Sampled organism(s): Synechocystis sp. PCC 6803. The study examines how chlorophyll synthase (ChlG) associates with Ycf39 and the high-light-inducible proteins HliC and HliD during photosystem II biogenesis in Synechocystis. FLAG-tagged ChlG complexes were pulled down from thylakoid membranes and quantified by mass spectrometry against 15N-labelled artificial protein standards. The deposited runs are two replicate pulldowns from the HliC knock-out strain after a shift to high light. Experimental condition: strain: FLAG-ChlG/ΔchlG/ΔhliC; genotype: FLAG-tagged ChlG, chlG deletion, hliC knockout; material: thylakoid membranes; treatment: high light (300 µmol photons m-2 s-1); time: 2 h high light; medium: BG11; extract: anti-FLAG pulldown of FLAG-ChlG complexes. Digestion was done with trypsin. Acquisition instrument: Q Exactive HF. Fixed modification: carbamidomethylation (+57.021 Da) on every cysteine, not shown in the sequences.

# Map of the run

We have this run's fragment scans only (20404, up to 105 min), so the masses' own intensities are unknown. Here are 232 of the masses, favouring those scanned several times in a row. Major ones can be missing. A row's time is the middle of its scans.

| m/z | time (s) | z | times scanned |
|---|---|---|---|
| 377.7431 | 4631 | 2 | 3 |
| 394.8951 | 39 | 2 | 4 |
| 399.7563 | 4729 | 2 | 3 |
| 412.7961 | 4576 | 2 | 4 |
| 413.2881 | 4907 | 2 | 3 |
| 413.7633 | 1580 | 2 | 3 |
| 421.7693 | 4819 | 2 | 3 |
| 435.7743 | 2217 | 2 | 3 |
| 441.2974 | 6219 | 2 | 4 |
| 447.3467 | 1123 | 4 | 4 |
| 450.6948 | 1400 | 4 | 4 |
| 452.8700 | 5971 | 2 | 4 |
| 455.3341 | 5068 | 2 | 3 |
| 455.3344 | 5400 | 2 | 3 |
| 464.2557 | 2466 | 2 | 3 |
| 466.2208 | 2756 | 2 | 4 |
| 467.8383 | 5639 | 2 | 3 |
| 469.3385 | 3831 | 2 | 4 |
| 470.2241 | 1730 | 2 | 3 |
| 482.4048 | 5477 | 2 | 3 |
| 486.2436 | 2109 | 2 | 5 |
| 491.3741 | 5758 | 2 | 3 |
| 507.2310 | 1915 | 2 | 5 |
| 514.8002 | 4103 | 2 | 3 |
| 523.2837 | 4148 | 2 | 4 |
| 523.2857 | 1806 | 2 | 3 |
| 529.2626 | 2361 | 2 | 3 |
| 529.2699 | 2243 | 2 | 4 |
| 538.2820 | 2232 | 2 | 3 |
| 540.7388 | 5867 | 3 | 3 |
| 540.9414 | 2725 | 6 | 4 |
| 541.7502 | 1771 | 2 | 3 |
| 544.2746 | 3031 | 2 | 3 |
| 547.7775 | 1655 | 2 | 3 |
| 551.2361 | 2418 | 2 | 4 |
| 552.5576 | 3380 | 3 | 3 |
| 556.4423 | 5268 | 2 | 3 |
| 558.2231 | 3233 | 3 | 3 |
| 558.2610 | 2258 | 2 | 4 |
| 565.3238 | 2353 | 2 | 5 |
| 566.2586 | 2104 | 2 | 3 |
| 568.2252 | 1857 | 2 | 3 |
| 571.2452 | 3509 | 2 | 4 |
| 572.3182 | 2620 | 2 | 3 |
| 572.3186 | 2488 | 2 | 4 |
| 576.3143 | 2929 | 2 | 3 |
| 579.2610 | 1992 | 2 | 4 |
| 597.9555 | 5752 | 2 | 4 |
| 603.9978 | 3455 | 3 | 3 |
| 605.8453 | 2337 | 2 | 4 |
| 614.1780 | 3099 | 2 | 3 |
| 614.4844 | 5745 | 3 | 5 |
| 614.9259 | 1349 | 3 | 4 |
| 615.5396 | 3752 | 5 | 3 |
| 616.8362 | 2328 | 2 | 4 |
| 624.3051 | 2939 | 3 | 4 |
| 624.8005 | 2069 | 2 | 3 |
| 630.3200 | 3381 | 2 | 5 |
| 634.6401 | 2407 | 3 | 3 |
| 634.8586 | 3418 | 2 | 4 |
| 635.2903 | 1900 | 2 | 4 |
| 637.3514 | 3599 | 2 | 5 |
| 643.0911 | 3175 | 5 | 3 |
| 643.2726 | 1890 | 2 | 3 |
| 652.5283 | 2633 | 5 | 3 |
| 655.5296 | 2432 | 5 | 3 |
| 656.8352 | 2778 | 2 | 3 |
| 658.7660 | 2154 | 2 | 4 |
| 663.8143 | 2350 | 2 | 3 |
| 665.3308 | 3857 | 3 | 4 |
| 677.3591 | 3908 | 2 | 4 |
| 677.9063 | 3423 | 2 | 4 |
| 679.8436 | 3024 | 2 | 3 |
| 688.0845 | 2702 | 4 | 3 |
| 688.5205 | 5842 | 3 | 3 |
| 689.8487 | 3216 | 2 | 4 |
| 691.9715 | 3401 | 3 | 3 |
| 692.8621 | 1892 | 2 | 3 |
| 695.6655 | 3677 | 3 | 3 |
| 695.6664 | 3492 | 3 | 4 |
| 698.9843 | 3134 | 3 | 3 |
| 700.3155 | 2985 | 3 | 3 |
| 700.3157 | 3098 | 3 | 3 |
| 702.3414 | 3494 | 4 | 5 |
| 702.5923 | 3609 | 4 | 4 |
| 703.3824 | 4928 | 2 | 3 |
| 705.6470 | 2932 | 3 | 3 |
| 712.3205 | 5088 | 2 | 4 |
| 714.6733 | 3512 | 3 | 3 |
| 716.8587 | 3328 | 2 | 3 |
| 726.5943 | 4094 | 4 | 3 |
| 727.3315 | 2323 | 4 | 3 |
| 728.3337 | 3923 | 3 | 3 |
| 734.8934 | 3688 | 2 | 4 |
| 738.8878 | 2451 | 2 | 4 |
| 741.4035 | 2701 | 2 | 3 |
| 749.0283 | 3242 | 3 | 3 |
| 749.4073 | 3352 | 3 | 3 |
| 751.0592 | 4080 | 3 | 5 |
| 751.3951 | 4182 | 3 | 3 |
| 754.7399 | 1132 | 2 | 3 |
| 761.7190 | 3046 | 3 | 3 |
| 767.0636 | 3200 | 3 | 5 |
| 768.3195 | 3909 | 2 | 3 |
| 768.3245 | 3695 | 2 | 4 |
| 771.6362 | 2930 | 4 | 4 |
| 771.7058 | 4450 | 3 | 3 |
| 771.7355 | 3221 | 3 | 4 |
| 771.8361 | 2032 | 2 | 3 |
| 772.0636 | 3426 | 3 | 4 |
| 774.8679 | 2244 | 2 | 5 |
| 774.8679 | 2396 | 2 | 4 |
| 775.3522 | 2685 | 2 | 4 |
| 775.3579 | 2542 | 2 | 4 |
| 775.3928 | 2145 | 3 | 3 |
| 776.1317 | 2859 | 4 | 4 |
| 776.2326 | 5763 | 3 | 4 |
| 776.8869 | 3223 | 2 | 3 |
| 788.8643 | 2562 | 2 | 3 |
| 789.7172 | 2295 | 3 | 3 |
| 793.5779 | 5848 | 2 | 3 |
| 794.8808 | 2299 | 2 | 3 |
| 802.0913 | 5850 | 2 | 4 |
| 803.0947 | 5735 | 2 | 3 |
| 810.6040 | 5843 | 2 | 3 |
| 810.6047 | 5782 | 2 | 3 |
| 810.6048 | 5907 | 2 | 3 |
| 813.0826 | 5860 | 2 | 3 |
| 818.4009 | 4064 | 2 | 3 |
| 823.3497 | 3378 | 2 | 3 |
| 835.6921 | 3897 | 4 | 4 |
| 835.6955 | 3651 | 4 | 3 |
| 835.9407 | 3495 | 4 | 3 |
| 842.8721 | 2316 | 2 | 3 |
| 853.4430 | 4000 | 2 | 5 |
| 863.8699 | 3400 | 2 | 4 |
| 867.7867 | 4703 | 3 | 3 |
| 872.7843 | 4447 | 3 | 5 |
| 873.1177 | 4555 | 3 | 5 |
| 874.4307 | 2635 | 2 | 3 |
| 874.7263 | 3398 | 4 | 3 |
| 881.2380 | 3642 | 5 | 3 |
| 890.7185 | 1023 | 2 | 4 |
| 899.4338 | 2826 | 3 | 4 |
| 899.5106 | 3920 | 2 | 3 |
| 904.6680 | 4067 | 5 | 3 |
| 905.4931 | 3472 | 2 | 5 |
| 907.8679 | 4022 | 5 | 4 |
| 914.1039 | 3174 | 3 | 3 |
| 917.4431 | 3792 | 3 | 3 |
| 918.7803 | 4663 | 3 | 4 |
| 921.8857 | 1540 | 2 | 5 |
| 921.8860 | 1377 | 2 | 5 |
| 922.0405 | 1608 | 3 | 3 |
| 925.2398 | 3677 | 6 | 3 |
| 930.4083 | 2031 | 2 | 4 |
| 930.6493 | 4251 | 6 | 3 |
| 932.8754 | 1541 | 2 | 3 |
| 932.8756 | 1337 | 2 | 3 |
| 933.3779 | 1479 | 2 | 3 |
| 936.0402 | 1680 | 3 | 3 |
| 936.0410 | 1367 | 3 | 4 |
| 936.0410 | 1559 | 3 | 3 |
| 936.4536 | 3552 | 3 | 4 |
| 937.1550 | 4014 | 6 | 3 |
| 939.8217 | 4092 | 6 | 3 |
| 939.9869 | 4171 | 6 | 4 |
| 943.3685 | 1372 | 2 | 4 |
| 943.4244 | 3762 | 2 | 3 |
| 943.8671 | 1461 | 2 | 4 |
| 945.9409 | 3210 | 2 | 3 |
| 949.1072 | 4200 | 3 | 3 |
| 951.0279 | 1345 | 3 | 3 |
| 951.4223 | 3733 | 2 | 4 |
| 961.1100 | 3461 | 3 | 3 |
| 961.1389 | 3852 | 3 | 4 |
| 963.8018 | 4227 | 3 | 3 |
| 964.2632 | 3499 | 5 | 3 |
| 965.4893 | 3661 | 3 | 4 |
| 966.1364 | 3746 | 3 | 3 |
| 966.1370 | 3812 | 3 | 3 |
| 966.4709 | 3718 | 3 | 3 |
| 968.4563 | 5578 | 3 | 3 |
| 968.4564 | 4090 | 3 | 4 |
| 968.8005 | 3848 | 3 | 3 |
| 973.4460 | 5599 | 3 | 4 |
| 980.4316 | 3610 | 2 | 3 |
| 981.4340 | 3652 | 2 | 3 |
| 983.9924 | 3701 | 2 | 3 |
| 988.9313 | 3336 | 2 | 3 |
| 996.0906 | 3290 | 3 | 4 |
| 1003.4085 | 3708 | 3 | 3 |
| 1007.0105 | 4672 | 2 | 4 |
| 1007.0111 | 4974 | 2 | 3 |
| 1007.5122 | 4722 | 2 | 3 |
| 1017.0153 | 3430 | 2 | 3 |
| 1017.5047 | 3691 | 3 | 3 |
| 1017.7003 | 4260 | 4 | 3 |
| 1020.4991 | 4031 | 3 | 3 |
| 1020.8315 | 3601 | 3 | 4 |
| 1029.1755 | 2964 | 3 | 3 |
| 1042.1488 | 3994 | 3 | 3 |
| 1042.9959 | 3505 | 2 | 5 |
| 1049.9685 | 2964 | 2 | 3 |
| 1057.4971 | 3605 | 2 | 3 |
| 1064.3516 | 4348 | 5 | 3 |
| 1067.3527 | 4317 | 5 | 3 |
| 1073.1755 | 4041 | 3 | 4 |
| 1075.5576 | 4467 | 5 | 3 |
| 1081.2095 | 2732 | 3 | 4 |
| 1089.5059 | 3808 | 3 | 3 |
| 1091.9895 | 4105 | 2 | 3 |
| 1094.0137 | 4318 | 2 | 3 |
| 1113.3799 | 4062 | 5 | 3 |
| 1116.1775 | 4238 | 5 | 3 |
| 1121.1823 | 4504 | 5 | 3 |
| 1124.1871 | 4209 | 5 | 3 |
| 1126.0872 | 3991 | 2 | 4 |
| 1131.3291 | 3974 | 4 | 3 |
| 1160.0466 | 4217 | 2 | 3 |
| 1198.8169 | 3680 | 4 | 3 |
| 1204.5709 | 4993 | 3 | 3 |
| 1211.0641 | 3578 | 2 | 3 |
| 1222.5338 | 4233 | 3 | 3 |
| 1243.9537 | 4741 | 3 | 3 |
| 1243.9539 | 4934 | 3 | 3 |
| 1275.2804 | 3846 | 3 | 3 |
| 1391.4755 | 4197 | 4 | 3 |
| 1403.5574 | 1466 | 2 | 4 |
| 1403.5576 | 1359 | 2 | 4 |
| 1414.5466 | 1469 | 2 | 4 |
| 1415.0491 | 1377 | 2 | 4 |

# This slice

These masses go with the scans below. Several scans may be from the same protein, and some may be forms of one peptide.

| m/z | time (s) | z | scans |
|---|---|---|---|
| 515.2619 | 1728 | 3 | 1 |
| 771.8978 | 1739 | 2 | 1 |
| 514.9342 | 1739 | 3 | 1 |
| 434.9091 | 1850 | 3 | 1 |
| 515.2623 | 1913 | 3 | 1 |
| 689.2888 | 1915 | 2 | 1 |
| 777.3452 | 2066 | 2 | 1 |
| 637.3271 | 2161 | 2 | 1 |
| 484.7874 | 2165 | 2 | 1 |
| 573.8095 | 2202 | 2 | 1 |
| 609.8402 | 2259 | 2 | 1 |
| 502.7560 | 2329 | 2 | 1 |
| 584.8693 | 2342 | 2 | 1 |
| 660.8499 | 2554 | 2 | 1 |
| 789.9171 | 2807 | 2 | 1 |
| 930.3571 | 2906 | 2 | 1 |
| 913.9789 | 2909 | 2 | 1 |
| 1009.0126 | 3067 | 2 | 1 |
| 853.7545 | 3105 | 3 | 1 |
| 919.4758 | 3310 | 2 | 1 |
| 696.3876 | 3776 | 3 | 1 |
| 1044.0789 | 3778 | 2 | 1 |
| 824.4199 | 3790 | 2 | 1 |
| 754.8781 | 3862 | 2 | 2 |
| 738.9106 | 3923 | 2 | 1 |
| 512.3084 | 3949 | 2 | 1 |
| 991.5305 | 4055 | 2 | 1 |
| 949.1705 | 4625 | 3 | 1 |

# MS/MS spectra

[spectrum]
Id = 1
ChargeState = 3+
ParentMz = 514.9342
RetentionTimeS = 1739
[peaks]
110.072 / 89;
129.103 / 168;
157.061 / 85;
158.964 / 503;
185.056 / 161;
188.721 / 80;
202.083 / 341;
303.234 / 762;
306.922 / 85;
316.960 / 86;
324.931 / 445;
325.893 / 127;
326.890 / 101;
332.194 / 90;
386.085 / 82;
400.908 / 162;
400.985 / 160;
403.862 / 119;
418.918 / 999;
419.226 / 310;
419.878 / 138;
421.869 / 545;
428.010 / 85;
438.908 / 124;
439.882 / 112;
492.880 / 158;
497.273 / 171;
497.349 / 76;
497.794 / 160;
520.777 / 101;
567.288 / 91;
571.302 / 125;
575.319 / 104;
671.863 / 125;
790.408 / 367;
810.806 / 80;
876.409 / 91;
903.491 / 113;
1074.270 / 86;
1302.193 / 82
Match: SNSITHITNGVSGGAK
Confidence: very high
Could also be: none close
Labelled peaks: immonium H = 110.072 | y1-H2O = 129.103 | b2-NH3 = 185.056 | b2 = 202.083 | y4 = 332.194 | y5 = 419.226 | y11^2+ = 520.777 | y12^2+ = 571.302 | y7 = 575.319 | y9 = 790.408 | y10 = 903.491

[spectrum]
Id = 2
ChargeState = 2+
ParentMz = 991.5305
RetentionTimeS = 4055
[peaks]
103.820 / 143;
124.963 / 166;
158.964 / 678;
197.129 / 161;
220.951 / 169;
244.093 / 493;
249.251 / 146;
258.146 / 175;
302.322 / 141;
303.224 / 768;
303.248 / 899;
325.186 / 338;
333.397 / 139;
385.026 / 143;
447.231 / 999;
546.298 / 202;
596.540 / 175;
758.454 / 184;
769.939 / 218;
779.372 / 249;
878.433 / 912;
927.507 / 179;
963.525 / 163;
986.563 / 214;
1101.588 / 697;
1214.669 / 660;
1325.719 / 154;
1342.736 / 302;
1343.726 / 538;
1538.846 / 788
Match: DAGLSPVQIDEVVLVGGGTR
Confidence: high
Could also be: none close
Labelled peaks: PV internal = 197.129 | b3 = 244.093 | GLS internal = 258.146 | PVQ internal = 325.186 | y5 = 447.231 | y6 = 546.298 | y8 = 758.454 | y15^2+ = 769.939 | y10 = 986.563 | y11 = 1101.588 | y12 = 1214.669 | y13-NH3 = 1325.719 | y13 = 1342.736 | y15 = 1538.846

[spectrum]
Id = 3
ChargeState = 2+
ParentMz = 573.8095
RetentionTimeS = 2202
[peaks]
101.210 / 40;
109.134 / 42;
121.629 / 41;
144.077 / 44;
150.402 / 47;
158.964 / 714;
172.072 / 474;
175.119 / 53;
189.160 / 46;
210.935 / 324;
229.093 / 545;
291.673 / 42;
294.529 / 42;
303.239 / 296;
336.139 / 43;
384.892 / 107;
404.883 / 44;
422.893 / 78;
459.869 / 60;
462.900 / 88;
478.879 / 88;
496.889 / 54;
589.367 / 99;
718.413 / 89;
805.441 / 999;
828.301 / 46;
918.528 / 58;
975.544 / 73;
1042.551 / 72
Match: NGGISETITVR
Confidence: very high
Could also be: none close
Labelled peaks: a2 = 144.077 | b2 = 172.072 | y1 = 175.119 | b3 = 229.093 | y5 = 589.367 | y6 = 718.413 | y7 = 805.441 | y8 = 918.528 | y9 = 975.544

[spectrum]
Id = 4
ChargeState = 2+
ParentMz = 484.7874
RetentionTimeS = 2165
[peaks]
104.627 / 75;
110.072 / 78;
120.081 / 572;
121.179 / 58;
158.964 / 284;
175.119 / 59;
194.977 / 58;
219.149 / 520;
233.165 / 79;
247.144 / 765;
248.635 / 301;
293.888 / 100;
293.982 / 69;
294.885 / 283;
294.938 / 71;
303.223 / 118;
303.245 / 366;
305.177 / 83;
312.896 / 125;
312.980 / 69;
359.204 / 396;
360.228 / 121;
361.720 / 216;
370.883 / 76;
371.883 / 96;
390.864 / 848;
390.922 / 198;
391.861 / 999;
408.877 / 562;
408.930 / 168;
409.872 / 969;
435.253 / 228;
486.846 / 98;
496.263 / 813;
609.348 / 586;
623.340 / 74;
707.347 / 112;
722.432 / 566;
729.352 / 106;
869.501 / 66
Match: VFLLHSPR
Confidence: very high
Could also be: none close
Labelled peaks: immonium H = 110.072 | immonium F = 120.081 | y1 = 175.119 | a2 = 219.149 | b2 = 247.144 | y4^2+ = 248.635 | y5^2+ = 305.177 | y3 = 359.204 | b3 = 360.228 | y6^2+ = 361.720 | y7^2+ = 435.253 | y4 = 496.263 | y5 = 609.348 | y6 = 722.432 | y7 = 869.501

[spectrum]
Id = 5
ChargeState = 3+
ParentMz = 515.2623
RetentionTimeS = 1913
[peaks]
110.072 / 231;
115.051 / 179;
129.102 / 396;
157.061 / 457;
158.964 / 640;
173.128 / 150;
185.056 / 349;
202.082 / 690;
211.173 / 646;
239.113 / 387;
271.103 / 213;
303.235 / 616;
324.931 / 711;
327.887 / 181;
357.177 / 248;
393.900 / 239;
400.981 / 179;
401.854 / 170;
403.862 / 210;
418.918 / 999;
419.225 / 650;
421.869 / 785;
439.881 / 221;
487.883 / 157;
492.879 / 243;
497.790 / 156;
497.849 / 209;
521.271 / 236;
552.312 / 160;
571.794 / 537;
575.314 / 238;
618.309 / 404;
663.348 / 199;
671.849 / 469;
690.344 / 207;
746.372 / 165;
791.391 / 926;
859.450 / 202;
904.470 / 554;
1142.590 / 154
Against scan 1, the neutral mass is about 0.98 Da heavier. The peaks in common include that scan's b2, y5 and y7. Shifted by that mass, divided by the ion's charge: scan 1's y9 to 791.391, y10 to 904.470, y11^2+ to 521.271, y12^2+ to 571.794.
Match: SNSITHITN(+0.98)GVSGGAK
Confidence: very high
Could also be: none close
Labelled peaks: immonium H = 110.072 | y1-H2O = 129.102 | b2-NH3 = 185.056 | b2 = 202.082 | b3-H2O = 271.103 | y5 = 419.225 | y11^2+ = 521.271 | y12^2+ = 571.794 | y7 = 575.314 | y14^2+ = 671.849 | y8 = 690.344 | y9 = 791.391 | y10 = 904.470 | y12 = 1142.590

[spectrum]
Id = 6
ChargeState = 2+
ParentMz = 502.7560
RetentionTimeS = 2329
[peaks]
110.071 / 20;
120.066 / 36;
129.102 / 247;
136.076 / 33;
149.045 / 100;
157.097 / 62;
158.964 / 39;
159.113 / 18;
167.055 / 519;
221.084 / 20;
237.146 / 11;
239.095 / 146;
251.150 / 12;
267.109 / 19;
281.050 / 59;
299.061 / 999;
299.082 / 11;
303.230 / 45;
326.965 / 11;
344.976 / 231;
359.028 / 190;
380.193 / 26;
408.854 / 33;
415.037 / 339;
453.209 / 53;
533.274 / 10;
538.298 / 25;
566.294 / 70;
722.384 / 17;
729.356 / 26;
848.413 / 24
Match: GVSVEHLYT
Confidence: high
Could also be: none close
Labelled peaks: immonium H = 110.071 | y1 = 120.066 | a2 = 129.102 | immonium Y = 136.076 | b2 = 157.097 | y4 = 533.274 | b7 = 722.384 | y7 = 848.413

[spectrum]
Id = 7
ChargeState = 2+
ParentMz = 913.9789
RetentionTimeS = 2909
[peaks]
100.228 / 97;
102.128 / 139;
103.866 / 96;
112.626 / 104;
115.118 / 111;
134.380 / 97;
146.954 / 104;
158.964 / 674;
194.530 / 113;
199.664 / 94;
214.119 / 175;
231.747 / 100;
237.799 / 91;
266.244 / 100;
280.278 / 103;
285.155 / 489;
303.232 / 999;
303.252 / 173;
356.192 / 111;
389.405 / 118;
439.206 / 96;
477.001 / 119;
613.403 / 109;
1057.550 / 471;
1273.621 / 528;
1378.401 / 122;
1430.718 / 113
Match: VNALGVSEPLVQTAGEDK
Confidence: low
Could also be: none close
Labelled peaks: b2 = 214.119 | b3 = 285.155 | NALG internal = 356.192 | y10 = 1057.550 | y12 = 1273.621

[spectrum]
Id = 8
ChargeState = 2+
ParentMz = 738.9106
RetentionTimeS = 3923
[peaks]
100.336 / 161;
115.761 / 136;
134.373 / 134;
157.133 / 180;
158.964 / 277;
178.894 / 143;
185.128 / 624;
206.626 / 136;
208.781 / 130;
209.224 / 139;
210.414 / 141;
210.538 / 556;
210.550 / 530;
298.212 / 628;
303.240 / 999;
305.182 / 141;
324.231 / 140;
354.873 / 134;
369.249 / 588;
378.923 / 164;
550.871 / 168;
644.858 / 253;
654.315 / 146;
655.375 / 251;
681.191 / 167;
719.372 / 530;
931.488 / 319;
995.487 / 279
Match: ALLALFEPM(+15.99)GLTGK
Confidence: high
Could also be: none close
Labelled peaks: a2 = 157.133 | b2 = 185.128 | b3 = 298.212 | y3 = 305.182 | b4 = 369.249 | y7-CH4SO = 655.375 | y7 = 719.372 | y9-CH4SO = 931.488 | y9 = 995.487

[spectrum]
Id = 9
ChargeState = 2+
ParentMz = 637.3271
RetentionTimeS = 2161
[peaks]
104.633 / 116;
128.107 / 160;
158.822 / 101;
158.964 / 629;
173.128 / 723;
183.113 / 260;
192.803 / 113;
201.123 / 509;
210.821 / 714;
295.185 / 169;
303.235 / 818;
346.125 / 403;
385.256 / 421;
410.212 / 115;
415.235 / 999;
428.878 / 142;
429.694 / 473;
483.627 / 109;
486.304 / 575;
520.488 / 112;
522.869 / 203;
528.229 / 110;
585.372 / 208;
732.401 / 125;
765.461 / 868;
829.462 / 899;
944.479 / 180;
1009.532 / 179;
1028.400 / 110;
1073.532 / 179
Match: VTEDPM(+15.99)VTPLR
Confidence: very high
Could also be: none close
Labelled peaks: a2 = 173.128 | b2-H2O = 183.113 | b2 = 201.123 | TED internal = 346.125 | y3 = 385.256 | y7^2+ = 415.235 | y4 = 486.304 | y5 = 585.372 | y6 = 732.401 | y7-CH4SO = 765.461 | y7 = 829.462 | y8 = 944.479 | y9-CH4SO = 1009.532 | y9 = 1073.532

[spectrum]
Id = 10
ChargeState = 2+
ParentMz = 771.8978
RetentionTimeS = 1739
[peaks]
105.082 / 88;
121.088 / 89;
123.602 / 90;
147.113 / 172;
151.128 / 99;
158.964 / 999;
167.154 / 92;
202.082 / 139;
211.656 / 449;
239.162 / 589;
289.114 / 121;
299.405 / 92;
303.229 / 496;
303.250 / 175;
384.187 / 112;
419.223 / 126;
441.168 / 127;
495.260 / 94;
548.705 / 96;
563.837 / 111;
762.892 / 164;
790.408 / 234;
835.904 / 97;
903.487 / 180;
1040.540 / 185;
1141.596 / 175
Same neutral mass as scan 1, in a different charge state and at about the same time. Shared peaks include that scan's b2, y5, y9 and y10.
Match: SNSITHITNGVSGGAK
Confidence: very high
Could also be: none close
Labelled peaks: y1 = 147.113 | b2 = 202.082 | b3 = 289.114 | b4-H2O = 384.187 | y5 = 419.223 | precursor-H2O^2+ = 762.892 | y9 = 790.408 | y10 = 903.487 | y11 = 1040.540 | y12 = 1141.596

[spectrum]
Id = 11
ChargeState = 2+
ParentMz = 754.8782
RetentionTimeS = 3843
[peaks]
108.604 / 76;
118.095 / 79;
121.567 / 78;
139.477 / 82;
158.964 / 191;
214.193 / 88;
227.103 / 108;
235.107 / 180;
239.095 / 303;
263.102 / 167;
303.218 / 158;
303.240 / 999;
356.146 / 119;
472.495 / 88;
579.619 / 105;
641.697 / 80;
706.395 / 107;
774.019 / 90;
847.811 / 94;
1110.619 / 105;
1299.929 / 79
Match: DFAPEEISAM(+15.99)ILR picked at isotope +1
Confidence: low
Could also be: none close
Labelled peaks: a2 = 235.107 | b2 = 263.102 | y6 = 706.395 | y10-CH4SO = 1110.619

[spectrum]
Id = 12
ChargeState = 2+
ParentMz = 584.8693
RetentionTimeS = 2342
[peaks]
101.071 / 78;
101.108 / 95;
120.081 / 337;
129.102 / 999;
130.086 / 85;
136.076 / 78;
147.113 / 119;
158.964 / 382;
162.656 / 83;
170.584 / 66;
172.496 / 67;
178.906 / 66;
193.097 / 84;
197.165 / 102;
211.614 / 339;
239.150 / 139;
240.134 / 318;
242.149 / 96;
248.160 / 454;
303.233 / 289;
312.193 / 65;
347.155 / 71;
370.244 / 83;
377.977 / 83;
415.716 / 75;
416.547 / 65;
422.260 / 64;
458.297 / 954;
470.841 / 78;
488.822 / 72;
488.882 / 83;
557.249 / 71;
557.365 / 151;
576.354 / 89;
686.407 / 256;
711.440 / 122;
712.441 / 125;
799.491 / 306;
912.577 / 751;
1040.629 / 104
Match: KQLIEVPLTK
Confidence: very high
Could also be: none close
Labelled peaks: immonium Q = 101.071 | a1 = 101.108 | y1-H2O = 129.102 | y1-NH3 = 130.086 | y1 = 147.113 | b2-H2O = 239.150 | b2-NH3 = 240.134 | QL internal = 242.149 | y2 = 248.160 | PLT internal = 312.193 | b3 = 370.244 | y4 = 458.297 | y5 = 557.365 | precursor-NH3^2+ = 576.354 | y6 = 686.407 | b6 = 711.440 | y7 = 799.491 | y8 = 912.577 | y9 = 1040.629

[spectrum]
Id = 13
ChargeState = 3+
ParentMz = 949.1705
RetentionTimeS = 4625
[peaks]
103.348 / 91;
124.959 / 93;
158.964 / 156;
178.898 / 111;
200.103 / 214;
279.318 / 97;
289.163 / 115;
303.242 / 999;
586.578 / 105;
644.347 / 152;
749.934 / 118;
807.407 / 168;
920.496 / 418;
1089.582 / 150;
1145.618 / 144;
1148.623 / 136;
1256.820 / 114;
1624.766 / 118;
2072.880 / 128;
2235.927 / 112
Match: AQEQVLSTRPFADALAQVLYNLQNR
Confidence: high
Could also be: none close
Labelled peaks: b2 = 200.103 | y2 = 289.163 | y5 = 644.347 | y6 = 807.407 | y7 = 920.496 | y20^2+ = 1145.618

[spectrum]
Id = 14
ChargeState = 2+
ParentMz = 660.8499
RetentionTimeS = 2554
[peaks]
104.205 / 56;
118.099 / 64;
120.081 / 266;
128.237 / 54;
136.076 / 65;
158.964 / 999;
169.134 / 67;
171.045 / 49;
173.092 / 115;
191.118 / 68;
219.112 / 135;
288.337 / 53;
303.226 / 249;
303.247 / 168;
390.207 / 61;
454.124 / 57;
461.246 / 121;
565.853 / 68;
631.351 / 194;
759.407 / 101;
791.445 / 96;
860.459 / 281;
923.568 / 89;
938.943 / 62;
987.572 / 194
Match: FAELTQAVAGTGR
Confidence: very high
Could also be: none close
Labelled peaks: immonium F = 120.081 | a2 = 191.118 | b2 = 219.112 | y4 = 390.207 | b4 = 461.246 | y7 = 631.351 | y8 = 759.407 | b8 = 860.459

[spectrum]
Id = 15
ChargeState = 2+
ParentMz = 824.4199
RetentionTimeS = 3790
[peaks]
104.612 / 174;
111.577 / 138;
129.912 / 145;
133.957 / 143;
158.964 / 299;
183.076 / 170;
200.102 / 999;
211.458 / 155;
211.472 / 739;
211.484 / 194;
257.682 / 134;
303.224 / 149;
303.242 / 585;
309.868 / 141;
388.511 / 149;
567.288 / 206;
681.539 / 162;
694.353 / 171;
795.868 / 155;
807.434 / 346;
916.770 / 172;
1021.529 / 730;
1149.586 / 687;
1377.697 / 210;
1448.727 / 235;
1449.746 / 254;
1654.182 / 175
Match: AQADLQDVLYELNR
Confidence: high
Could also be: none close
Labelled peaks: b2-NH3 = 183.076 | b2 = 200.102 | y5 = 694.353 | y6 = 807.434 | y8 = 1021.529 | y9 = 1149.586 | y11 = 1377.697 | y12 = 1448.727

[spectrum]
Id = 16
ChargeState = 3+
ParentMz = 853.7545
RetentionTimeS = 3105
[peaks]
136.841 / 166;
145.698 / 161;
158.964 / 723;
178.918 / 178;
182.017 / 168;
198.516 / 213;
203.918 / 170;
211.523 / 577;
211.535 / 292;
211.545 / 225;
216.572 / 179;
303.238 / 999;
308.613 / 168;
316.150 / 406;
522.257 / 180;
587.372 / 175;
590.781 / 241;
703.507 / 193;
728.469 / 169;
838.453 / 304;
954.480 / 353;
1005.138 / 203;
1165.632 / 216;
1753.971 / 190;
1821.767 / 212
Match: SDIFSTGENNQTVVEVHVLQGER picked at isotope +1
Confidence: low
Could also be: none close
Labelled peaks: b3 = 316.150 | y7 = 838.453 | y17^2+ = 954.480 | y10 = 1165.632

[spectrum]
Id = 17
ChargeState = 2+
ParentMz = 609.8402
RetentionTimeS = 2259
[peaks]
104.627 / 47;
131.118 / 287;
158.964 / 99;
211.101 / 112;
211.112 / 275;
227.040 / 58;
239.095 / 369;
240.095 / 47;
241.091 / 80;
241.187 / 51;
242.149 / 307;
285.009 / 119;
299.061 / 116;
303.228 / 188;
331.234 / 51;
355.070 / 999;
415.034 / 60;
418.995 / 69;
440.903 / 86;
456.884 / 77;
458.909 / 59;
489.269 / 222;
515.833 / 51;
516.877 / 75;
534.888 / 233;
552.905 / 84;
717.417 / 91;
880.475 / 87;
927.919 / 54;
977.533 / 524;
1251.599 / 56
Match: IQPYEGTVIAK
Confidence: high
Could also be: none close
Labelled peaks: b2 = 242.149 | y3 = 331.234 | y9^2+ = 489.269 | y7 = 717.417 | y8 = 880.475 | y9 = 977.533

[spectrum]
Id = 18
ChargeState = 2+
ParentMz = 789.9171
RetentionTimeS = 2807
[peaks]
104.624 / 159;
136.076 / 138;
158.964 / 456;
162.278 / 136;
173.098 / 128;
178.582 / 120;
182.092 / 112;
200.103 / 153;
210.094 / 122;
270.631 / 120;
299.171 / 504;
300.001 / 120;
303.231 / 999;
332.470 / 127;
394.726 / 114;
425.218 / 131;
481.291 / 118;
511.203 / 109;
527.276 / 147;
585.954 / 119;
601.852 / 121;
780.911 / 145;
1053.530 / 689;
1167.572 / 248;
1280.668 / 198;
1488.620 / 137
Match: QAVLNPQNTFYGVK
Confidence: high
Could also be: none close
Labelled peaks: immonium Y = 136.076 | b2-H2O = 182.092 | b2 = 200.103 | b3 = 299.171 | y9^2+ = 527.276 | precursor-H2O^2+ = 780.911 | y9 = 1053.530 | y10 = 1167.572 | y11 = 1280.668

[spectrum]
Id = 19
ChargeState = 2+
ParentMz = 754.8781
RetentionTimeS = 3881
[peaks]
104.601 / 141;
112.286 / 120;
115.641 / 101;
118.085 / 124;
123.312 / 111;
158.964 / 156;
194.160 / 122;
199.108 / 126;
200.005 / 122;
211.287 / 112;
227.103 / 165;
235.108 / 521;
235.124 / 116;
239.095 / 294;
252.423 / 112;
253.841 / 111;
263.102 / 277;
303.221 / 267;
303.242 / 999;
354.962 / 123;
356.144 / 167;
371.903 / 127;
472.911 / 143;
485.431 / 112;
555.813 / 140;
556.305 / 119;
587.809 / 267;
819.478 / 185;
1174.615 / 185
Match: DFAPEEISAM(+15.99)ILR picked at isotope +1
Confidence: moderate
Could also be: none close
Labelled peaks: a2 = 235.108 | b2 = 263.102 | PEE internal = 356.144 | y10-CH4SO^2+ = 555.813 | y10^2+ = 587.809 | y7 = 819.478 | y10 = 1174.615

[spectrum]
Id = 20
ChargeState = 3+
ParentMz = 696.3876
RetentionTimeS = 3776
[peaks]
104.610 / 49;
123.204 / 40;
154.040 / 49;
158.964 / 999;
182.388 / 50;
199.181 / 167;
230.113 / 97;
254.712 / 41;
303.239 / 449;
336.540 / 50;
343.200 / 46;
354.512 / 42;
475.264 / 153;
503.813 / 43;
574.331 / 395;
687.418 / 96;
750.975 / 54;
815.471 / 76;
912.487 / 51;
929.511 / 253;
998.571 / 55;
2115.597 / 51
Match: LITQIYDPTINQLVQTAR
Confidence: high
Could also be: none close
Labelled peaks: a2 = 199.181 | ITQ internal = 343.200 | y4 = 475.264 | y5 = 574.331 | y6 = 687.418 | y7 = 815.471 | y8-NH3 = 912.487 | y8 = 929.511

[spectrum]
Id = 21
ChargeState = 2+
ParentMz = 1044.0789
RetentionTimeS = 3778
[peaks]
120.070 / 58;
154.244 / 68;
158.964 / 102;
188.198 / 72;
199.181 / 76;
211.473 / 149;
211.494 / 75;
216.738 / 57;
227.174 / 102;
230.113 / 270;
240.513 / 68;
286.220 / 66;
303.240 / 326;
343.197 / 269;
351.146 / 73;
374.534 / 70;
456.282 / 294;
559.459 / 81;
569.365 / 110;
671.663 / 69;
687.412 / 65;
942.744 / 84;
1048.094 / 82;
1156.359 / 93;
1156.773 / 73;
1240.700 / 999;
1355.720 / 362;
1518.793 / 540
Match: LITQIYDPTINQLVQTAR
Confidence: high
Could also be: none close
Labelled peaks: a2 = 199.181 | b2 = 227.174 | TQ internal = 230.113 | ITQ internal = 343.197 | b4 = 456.282 | b5 = 569.365 | y6 = 687.412 | y11 = 1240.700 | y12 = 1355.720 | y13 = 1518.793

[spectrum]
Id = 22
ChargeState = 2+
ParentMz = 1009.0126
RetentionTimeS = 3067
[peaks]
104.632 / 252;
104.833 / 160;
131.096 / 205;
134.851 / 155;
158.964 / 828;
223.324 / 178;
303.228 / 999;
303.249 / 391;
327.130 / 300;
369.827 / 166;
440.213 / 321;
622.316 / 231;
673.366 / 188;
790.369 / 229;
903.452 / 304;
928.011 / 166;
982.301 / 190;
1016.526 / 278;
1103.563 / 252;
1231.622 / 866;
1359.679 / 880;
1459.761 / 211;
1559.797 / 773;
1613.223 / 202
Match: EQSITVQGASILSEGEVNR
Confidence: high
Could also be: none close
Labelled peaks: b3-H2O = 327.130 | b4-H2O = 440.213 | y7 = 790.369 | y8 = 903.452 | y9 = 1016.526 | y10 = 1103.563 | y12 = 1231.622 | y13 = 1359.679 | y15 = 1559.797

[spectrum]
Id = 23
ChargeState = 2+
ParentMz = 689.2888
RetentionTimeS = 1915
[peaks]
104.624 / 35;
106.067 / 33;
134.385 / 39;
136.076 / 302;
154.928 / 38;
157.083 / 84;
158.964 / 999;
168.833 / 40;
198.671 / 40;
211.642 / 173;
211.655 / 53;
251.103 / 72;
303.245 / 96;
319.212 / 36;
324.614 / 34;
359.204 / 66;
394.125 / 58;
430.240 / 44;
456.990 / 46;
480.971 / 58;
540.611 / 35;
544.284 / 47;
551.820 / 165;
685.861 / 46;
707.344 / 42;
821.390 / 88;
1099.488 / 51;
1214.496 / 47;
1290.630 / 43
Match: YDDYNYNAPSR
Confidence: very high
Could also be: none close
Labelled peaks: immonium Y = 136.076 | a2 = 251.103 | y3 = 359.204 | b3 = 394.125 | y4 = 430.240 | y5 = 544.284 | y6 = 707.344 | y7 = 821.390 | y9 = 1099.488 | y10 = 1214.496

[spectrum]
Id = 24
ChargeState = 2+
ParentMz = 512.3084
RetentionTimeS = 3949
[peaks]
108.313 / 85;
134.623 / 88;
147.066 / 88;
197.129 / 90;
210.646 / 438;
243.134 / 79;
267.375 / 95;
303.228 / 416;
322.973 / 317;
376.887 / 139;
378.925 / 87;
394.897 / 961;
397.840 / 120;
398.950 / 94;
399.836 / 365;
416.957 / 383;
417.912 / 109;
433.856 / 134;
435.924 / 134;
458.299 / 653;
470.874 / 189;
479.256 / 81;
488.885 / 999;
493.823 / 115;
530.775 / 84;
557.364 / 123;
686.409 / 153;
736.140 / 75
Against scan 12, this peptide measures about 145.12 Da lighter. The peaks in common include that scan's y4, y5 and y6.
Match: (-17.03)-QLIEVPLTK
Confidence: high
Could also be: none close
Labelled peaks: a2 = 197.129 | y4 = 458.299 | y5 = 557.364 | y6 = 686.409

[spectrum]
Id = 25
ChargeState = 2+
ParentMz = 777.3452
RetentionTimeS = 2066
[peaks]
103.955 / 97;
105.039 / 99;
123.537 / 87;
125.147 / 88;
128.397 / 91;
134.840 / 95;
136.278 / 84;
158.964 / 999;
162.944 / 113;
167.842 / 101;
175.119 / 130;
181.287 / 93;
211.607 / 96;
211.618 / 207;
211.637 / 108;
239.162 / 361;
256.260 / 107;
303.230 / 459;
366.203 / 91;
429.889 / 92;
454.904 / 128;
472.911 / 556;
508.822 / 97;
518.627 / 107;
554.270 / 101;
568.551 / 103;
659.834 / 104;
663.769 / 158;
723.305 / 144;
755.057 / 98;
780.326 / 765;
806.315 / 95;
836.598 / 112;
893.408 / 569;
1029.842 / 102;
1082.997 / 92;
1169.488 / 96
Match: ATSGDTQLGGNDFDR
Confidence: high
Could also be: none close
Labelled peaks: y1 = 175.119 | y6 = 723.305 | y7 = 780.326 | y8 = 893.408

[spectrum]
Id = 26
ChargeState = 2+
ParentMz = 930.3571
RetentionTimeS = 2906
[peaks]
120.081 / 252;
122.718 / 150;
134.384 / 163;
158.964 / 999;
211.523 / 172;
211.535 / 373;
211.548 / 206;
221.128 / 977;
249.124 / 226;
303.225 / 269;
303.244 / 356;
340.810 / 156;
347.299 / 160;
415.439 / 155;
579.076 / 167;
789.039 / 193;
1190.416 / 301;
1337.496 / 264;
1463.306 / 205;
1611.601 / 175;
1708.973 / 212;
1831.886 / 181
Match: TFTGDFDDDDDYYNR picked at isotope +1
Confidence: low
Could also be: none close
Labelled peaks: immonium F = 120.081 | a2 = 221.128 | b2 = 249.124 | y9 = 1190.416 | y10 = 1337.496

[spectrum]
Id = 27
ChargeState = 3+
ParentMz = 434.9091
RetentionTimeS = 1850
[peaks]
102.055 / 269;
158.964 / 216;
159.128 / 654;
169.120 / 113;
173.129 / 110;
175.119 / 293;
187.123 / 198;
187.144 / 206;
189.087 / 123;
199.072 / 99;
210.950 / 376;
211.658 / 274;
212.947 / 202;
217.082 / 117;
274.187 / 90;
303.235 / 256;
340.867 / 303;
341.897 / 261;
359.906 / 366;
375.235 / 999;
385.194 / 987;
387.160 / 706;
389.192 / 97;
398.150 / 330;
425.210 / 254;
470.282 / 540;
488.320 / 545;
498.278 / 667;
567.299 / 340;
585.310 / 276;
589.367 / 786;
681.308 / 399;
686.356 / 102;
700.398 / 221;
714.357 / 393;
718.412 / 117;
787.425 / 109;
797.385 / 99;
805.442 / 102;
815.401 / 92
Relative to scan 3, this peptide measures about 156.10 Da heavier. The peaks in common include scan 3's y1, y5, y6 and y7. Moved by the same mass: that scan's b3 to 385.194 (b4 here).
Match: RNGGISETITVR
Confidence: very high
Could also be: none close
Labelled peaks: immonium E = 102.055 | y1 = 175.119 | SE-CO internal = 189.087 | SE-H2O internal = 199.072 | SE internal = 217.082 | y2 = 274.187 | y3 = 375.235 | b4 = 385.194 | a5 = 470.282 | y4 = 488.320 | b5 = 498.278 | b6-H2O = 567.299 | b6 = 585.310 | y5 = 589.367 | a7 = 686.356 | y6-H2O = 700.398 | b7 = 714.357 | y6 = 718.412 | y7-H2O = 787.425 | b8-H2O = 797.385 | y7 = 805.442 | b8 = 815.401

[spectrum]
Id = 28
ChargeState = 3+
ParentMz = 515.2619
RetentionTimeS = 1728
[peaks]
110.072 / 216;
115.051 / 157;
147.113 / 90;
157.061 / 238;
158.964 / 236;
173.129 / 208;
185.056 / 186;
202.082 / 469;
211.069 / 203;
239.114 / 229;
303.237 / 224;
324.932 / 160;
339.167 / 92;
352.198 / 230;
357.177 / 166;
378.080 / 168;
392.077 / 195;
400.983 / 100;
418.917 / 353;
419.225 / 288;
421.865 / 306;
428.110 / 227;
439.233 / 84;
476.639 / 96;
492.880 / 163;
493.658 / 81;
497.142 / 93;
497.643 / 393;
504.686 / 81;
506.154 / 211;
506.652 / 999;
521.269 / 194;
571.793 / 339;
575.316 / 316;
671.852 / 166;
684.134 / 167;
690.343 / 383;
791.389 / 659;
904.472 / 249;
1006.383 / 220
The same precursor as scan 5, but 3 min earlier. The peaks in common include scan 5's y5, y7, y8, y9, y10, y11^2+, y12^2+ and y14^2+.
Match: SNSITHITN(+0.98)GVSGGAK
Confidence: very high
Could also be: none close
Labelled peaks: immonium H = 110.072 | y1 = 147.113 | b2-NH3 = 185.056 | b2 = 202.082 | ITH internal = 352.198 | y5 = 419.225 | SITH internal = 439.233 | y11^2+ = 521.269 | y12^2+ = 571.793 | y7 = 575.316 | y14^2+ = 671.852 | y8 = 690.343 | y9 = 791.389 | y10 = 904.472

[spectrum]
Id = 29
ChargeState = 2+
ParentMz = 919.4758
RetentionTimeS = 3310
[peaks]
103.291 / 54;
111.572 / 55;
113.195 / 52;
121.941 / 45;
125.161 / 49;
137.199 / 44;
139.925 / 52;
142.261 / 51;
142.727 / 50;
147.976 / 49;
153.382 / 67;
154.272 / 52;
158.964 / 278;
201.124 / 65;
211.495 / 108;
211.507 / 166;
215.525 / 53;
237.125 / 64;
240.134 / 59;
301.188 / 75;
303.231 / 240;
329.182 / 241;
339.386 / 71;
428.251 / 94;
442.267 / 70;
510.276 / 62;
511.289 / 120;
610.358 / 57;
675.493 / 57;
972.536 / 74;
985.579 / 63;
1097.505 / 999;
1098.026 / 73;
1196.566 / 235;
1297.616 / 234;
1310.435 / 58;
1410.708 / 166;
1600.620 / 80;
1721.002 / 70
Match: VTGAVITVPAYFNDSQR
Confidence: high
Could also be: none close
Labelled peaks: b2 = 201.124 | b3-H2O = 240.134 | a4 = 301.188 | b4 = 329.182 | b5 = 428.251 | y9 = 1097.505 | y10 = 1196.566 | y11 = 1297.616 | y12 = 1410.708

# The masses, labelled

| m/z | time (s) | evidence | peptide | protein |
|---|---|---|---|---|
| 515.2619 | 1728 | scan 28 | SNSITHITN(+0.98)GVSGGAK | rpsE |
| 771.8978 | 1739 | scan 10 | SNSITHITNGVSGGAK | rpsE |
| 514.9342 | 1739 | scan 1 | SNSITHITNGVSGGAK | rpsE |
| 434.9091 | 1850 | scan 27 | RNGGISETITVR | rplS |
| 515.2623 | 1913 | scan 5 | SNSITHITN(+0.98)GVSGGAK | rpsE |
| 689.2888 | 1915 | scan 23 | YDDYNYNAPSR | dnaK3 |
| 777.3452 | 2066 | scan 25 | ATSGDTQLGGNDFDR | dnaK3 |
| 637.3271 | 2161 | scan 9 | VTEDPM(+15.99)VTPLR | ndhI |
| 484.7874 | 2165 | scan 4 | VFLLHSPR | rplS |
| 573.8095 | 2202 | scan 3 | NGGISETITVR | rplS |
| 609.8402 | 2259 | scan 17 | IQPYEGTVIAK | rplS |
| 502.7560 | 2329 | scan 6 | GVSVEHLYT | rpsE |
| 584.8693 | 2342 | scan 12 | KQLIEVPLTK | rpsE |
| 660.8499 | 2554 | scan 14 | FAELTQAVAGTGR | secD |
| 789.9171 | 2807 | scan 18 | QAVLNPQNTFYGVK | dnaK3 |
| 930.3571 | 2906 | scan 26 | TFTGDFDDDDDYYNR picked at isotope +1 (uncertain) | dnaK3, if the peptide is right |
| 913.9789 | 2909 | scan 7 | VNALGVSEPLVQTAGEDK (uncertain) | secD, if the peptide is right |
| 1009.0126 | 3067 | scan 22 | EQSITVQGASILSEGEVNR | dnaK3 |
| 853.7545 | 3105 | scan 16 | SDIFSTGENNQTVVEVHVLQGER picked at isotope +1 (uncertain) | dnaK3, if the peptide is right |
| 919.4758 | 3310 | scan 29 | VTGAVITVPAYFNDSQR | dnaK3 |
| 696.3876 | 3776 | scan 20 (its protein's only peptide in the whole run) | LITQIYDPTINQLVQTAR | ndhD1 (rests on one peptide) |
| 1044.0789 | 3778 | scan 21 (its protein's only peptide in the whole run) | LITQIYDPTINQLVQTAR | ndhD1 (rests on one peptide) |
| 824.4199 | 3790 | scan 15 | AQADLQDVLYELNR | dnaK3 |
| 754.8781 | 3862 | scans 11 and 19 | DFAPEEISAM(+15.99)ILR picked at isotope +1 (uncertain) | dnaK3, if the peptide is right |
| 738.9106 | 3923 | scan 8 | ALLALFEPM(+15.99)GLTGK | secD |
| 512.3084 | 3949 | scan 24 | (-17.03)-QLIEVPLTK | rpsE |
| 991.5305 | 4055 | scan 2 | DAGLSPVQIDEVVLVGGGTR | dnaK3 |
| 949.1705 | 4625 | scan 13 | AQEQVLSTRPFADALAQVLYNLQNR | atpG |

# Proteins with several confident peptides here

- Scans 1, 5, 6, 10, 12, 24 and 28: 4 peptides of Small ribosomal subunit protein uS5 (rpsE, P73304). These scans cover residues 75-100 and 165-173 of its 173 residues.
- Scans 2, 15, 18, 22, 23, 25 and 29: 7 peptides of Chaperone protein dnaK3 (dnaK3, P73098). These scans cover residues 57-70, 135-151, 215-229, 321-340, 491-509, 586-599 and 650-660 of its 771 residues. Scans 11, 16, 19 and 26 may belong here too.
- Scans 3, 4, 17 and 27: 4 peptides of Large ribosomal subunit protein bL19 (rplS, P36239). These scans cover residues 44-66 and 77-84 of its 122 residues.
- Scans 8 and 14: 2 peptides of Protein translocase subunit SecD (secD, Q55610). These scans cover residues 165-178 and 208-220 of its 472 residues. Scan 7 may belong here too.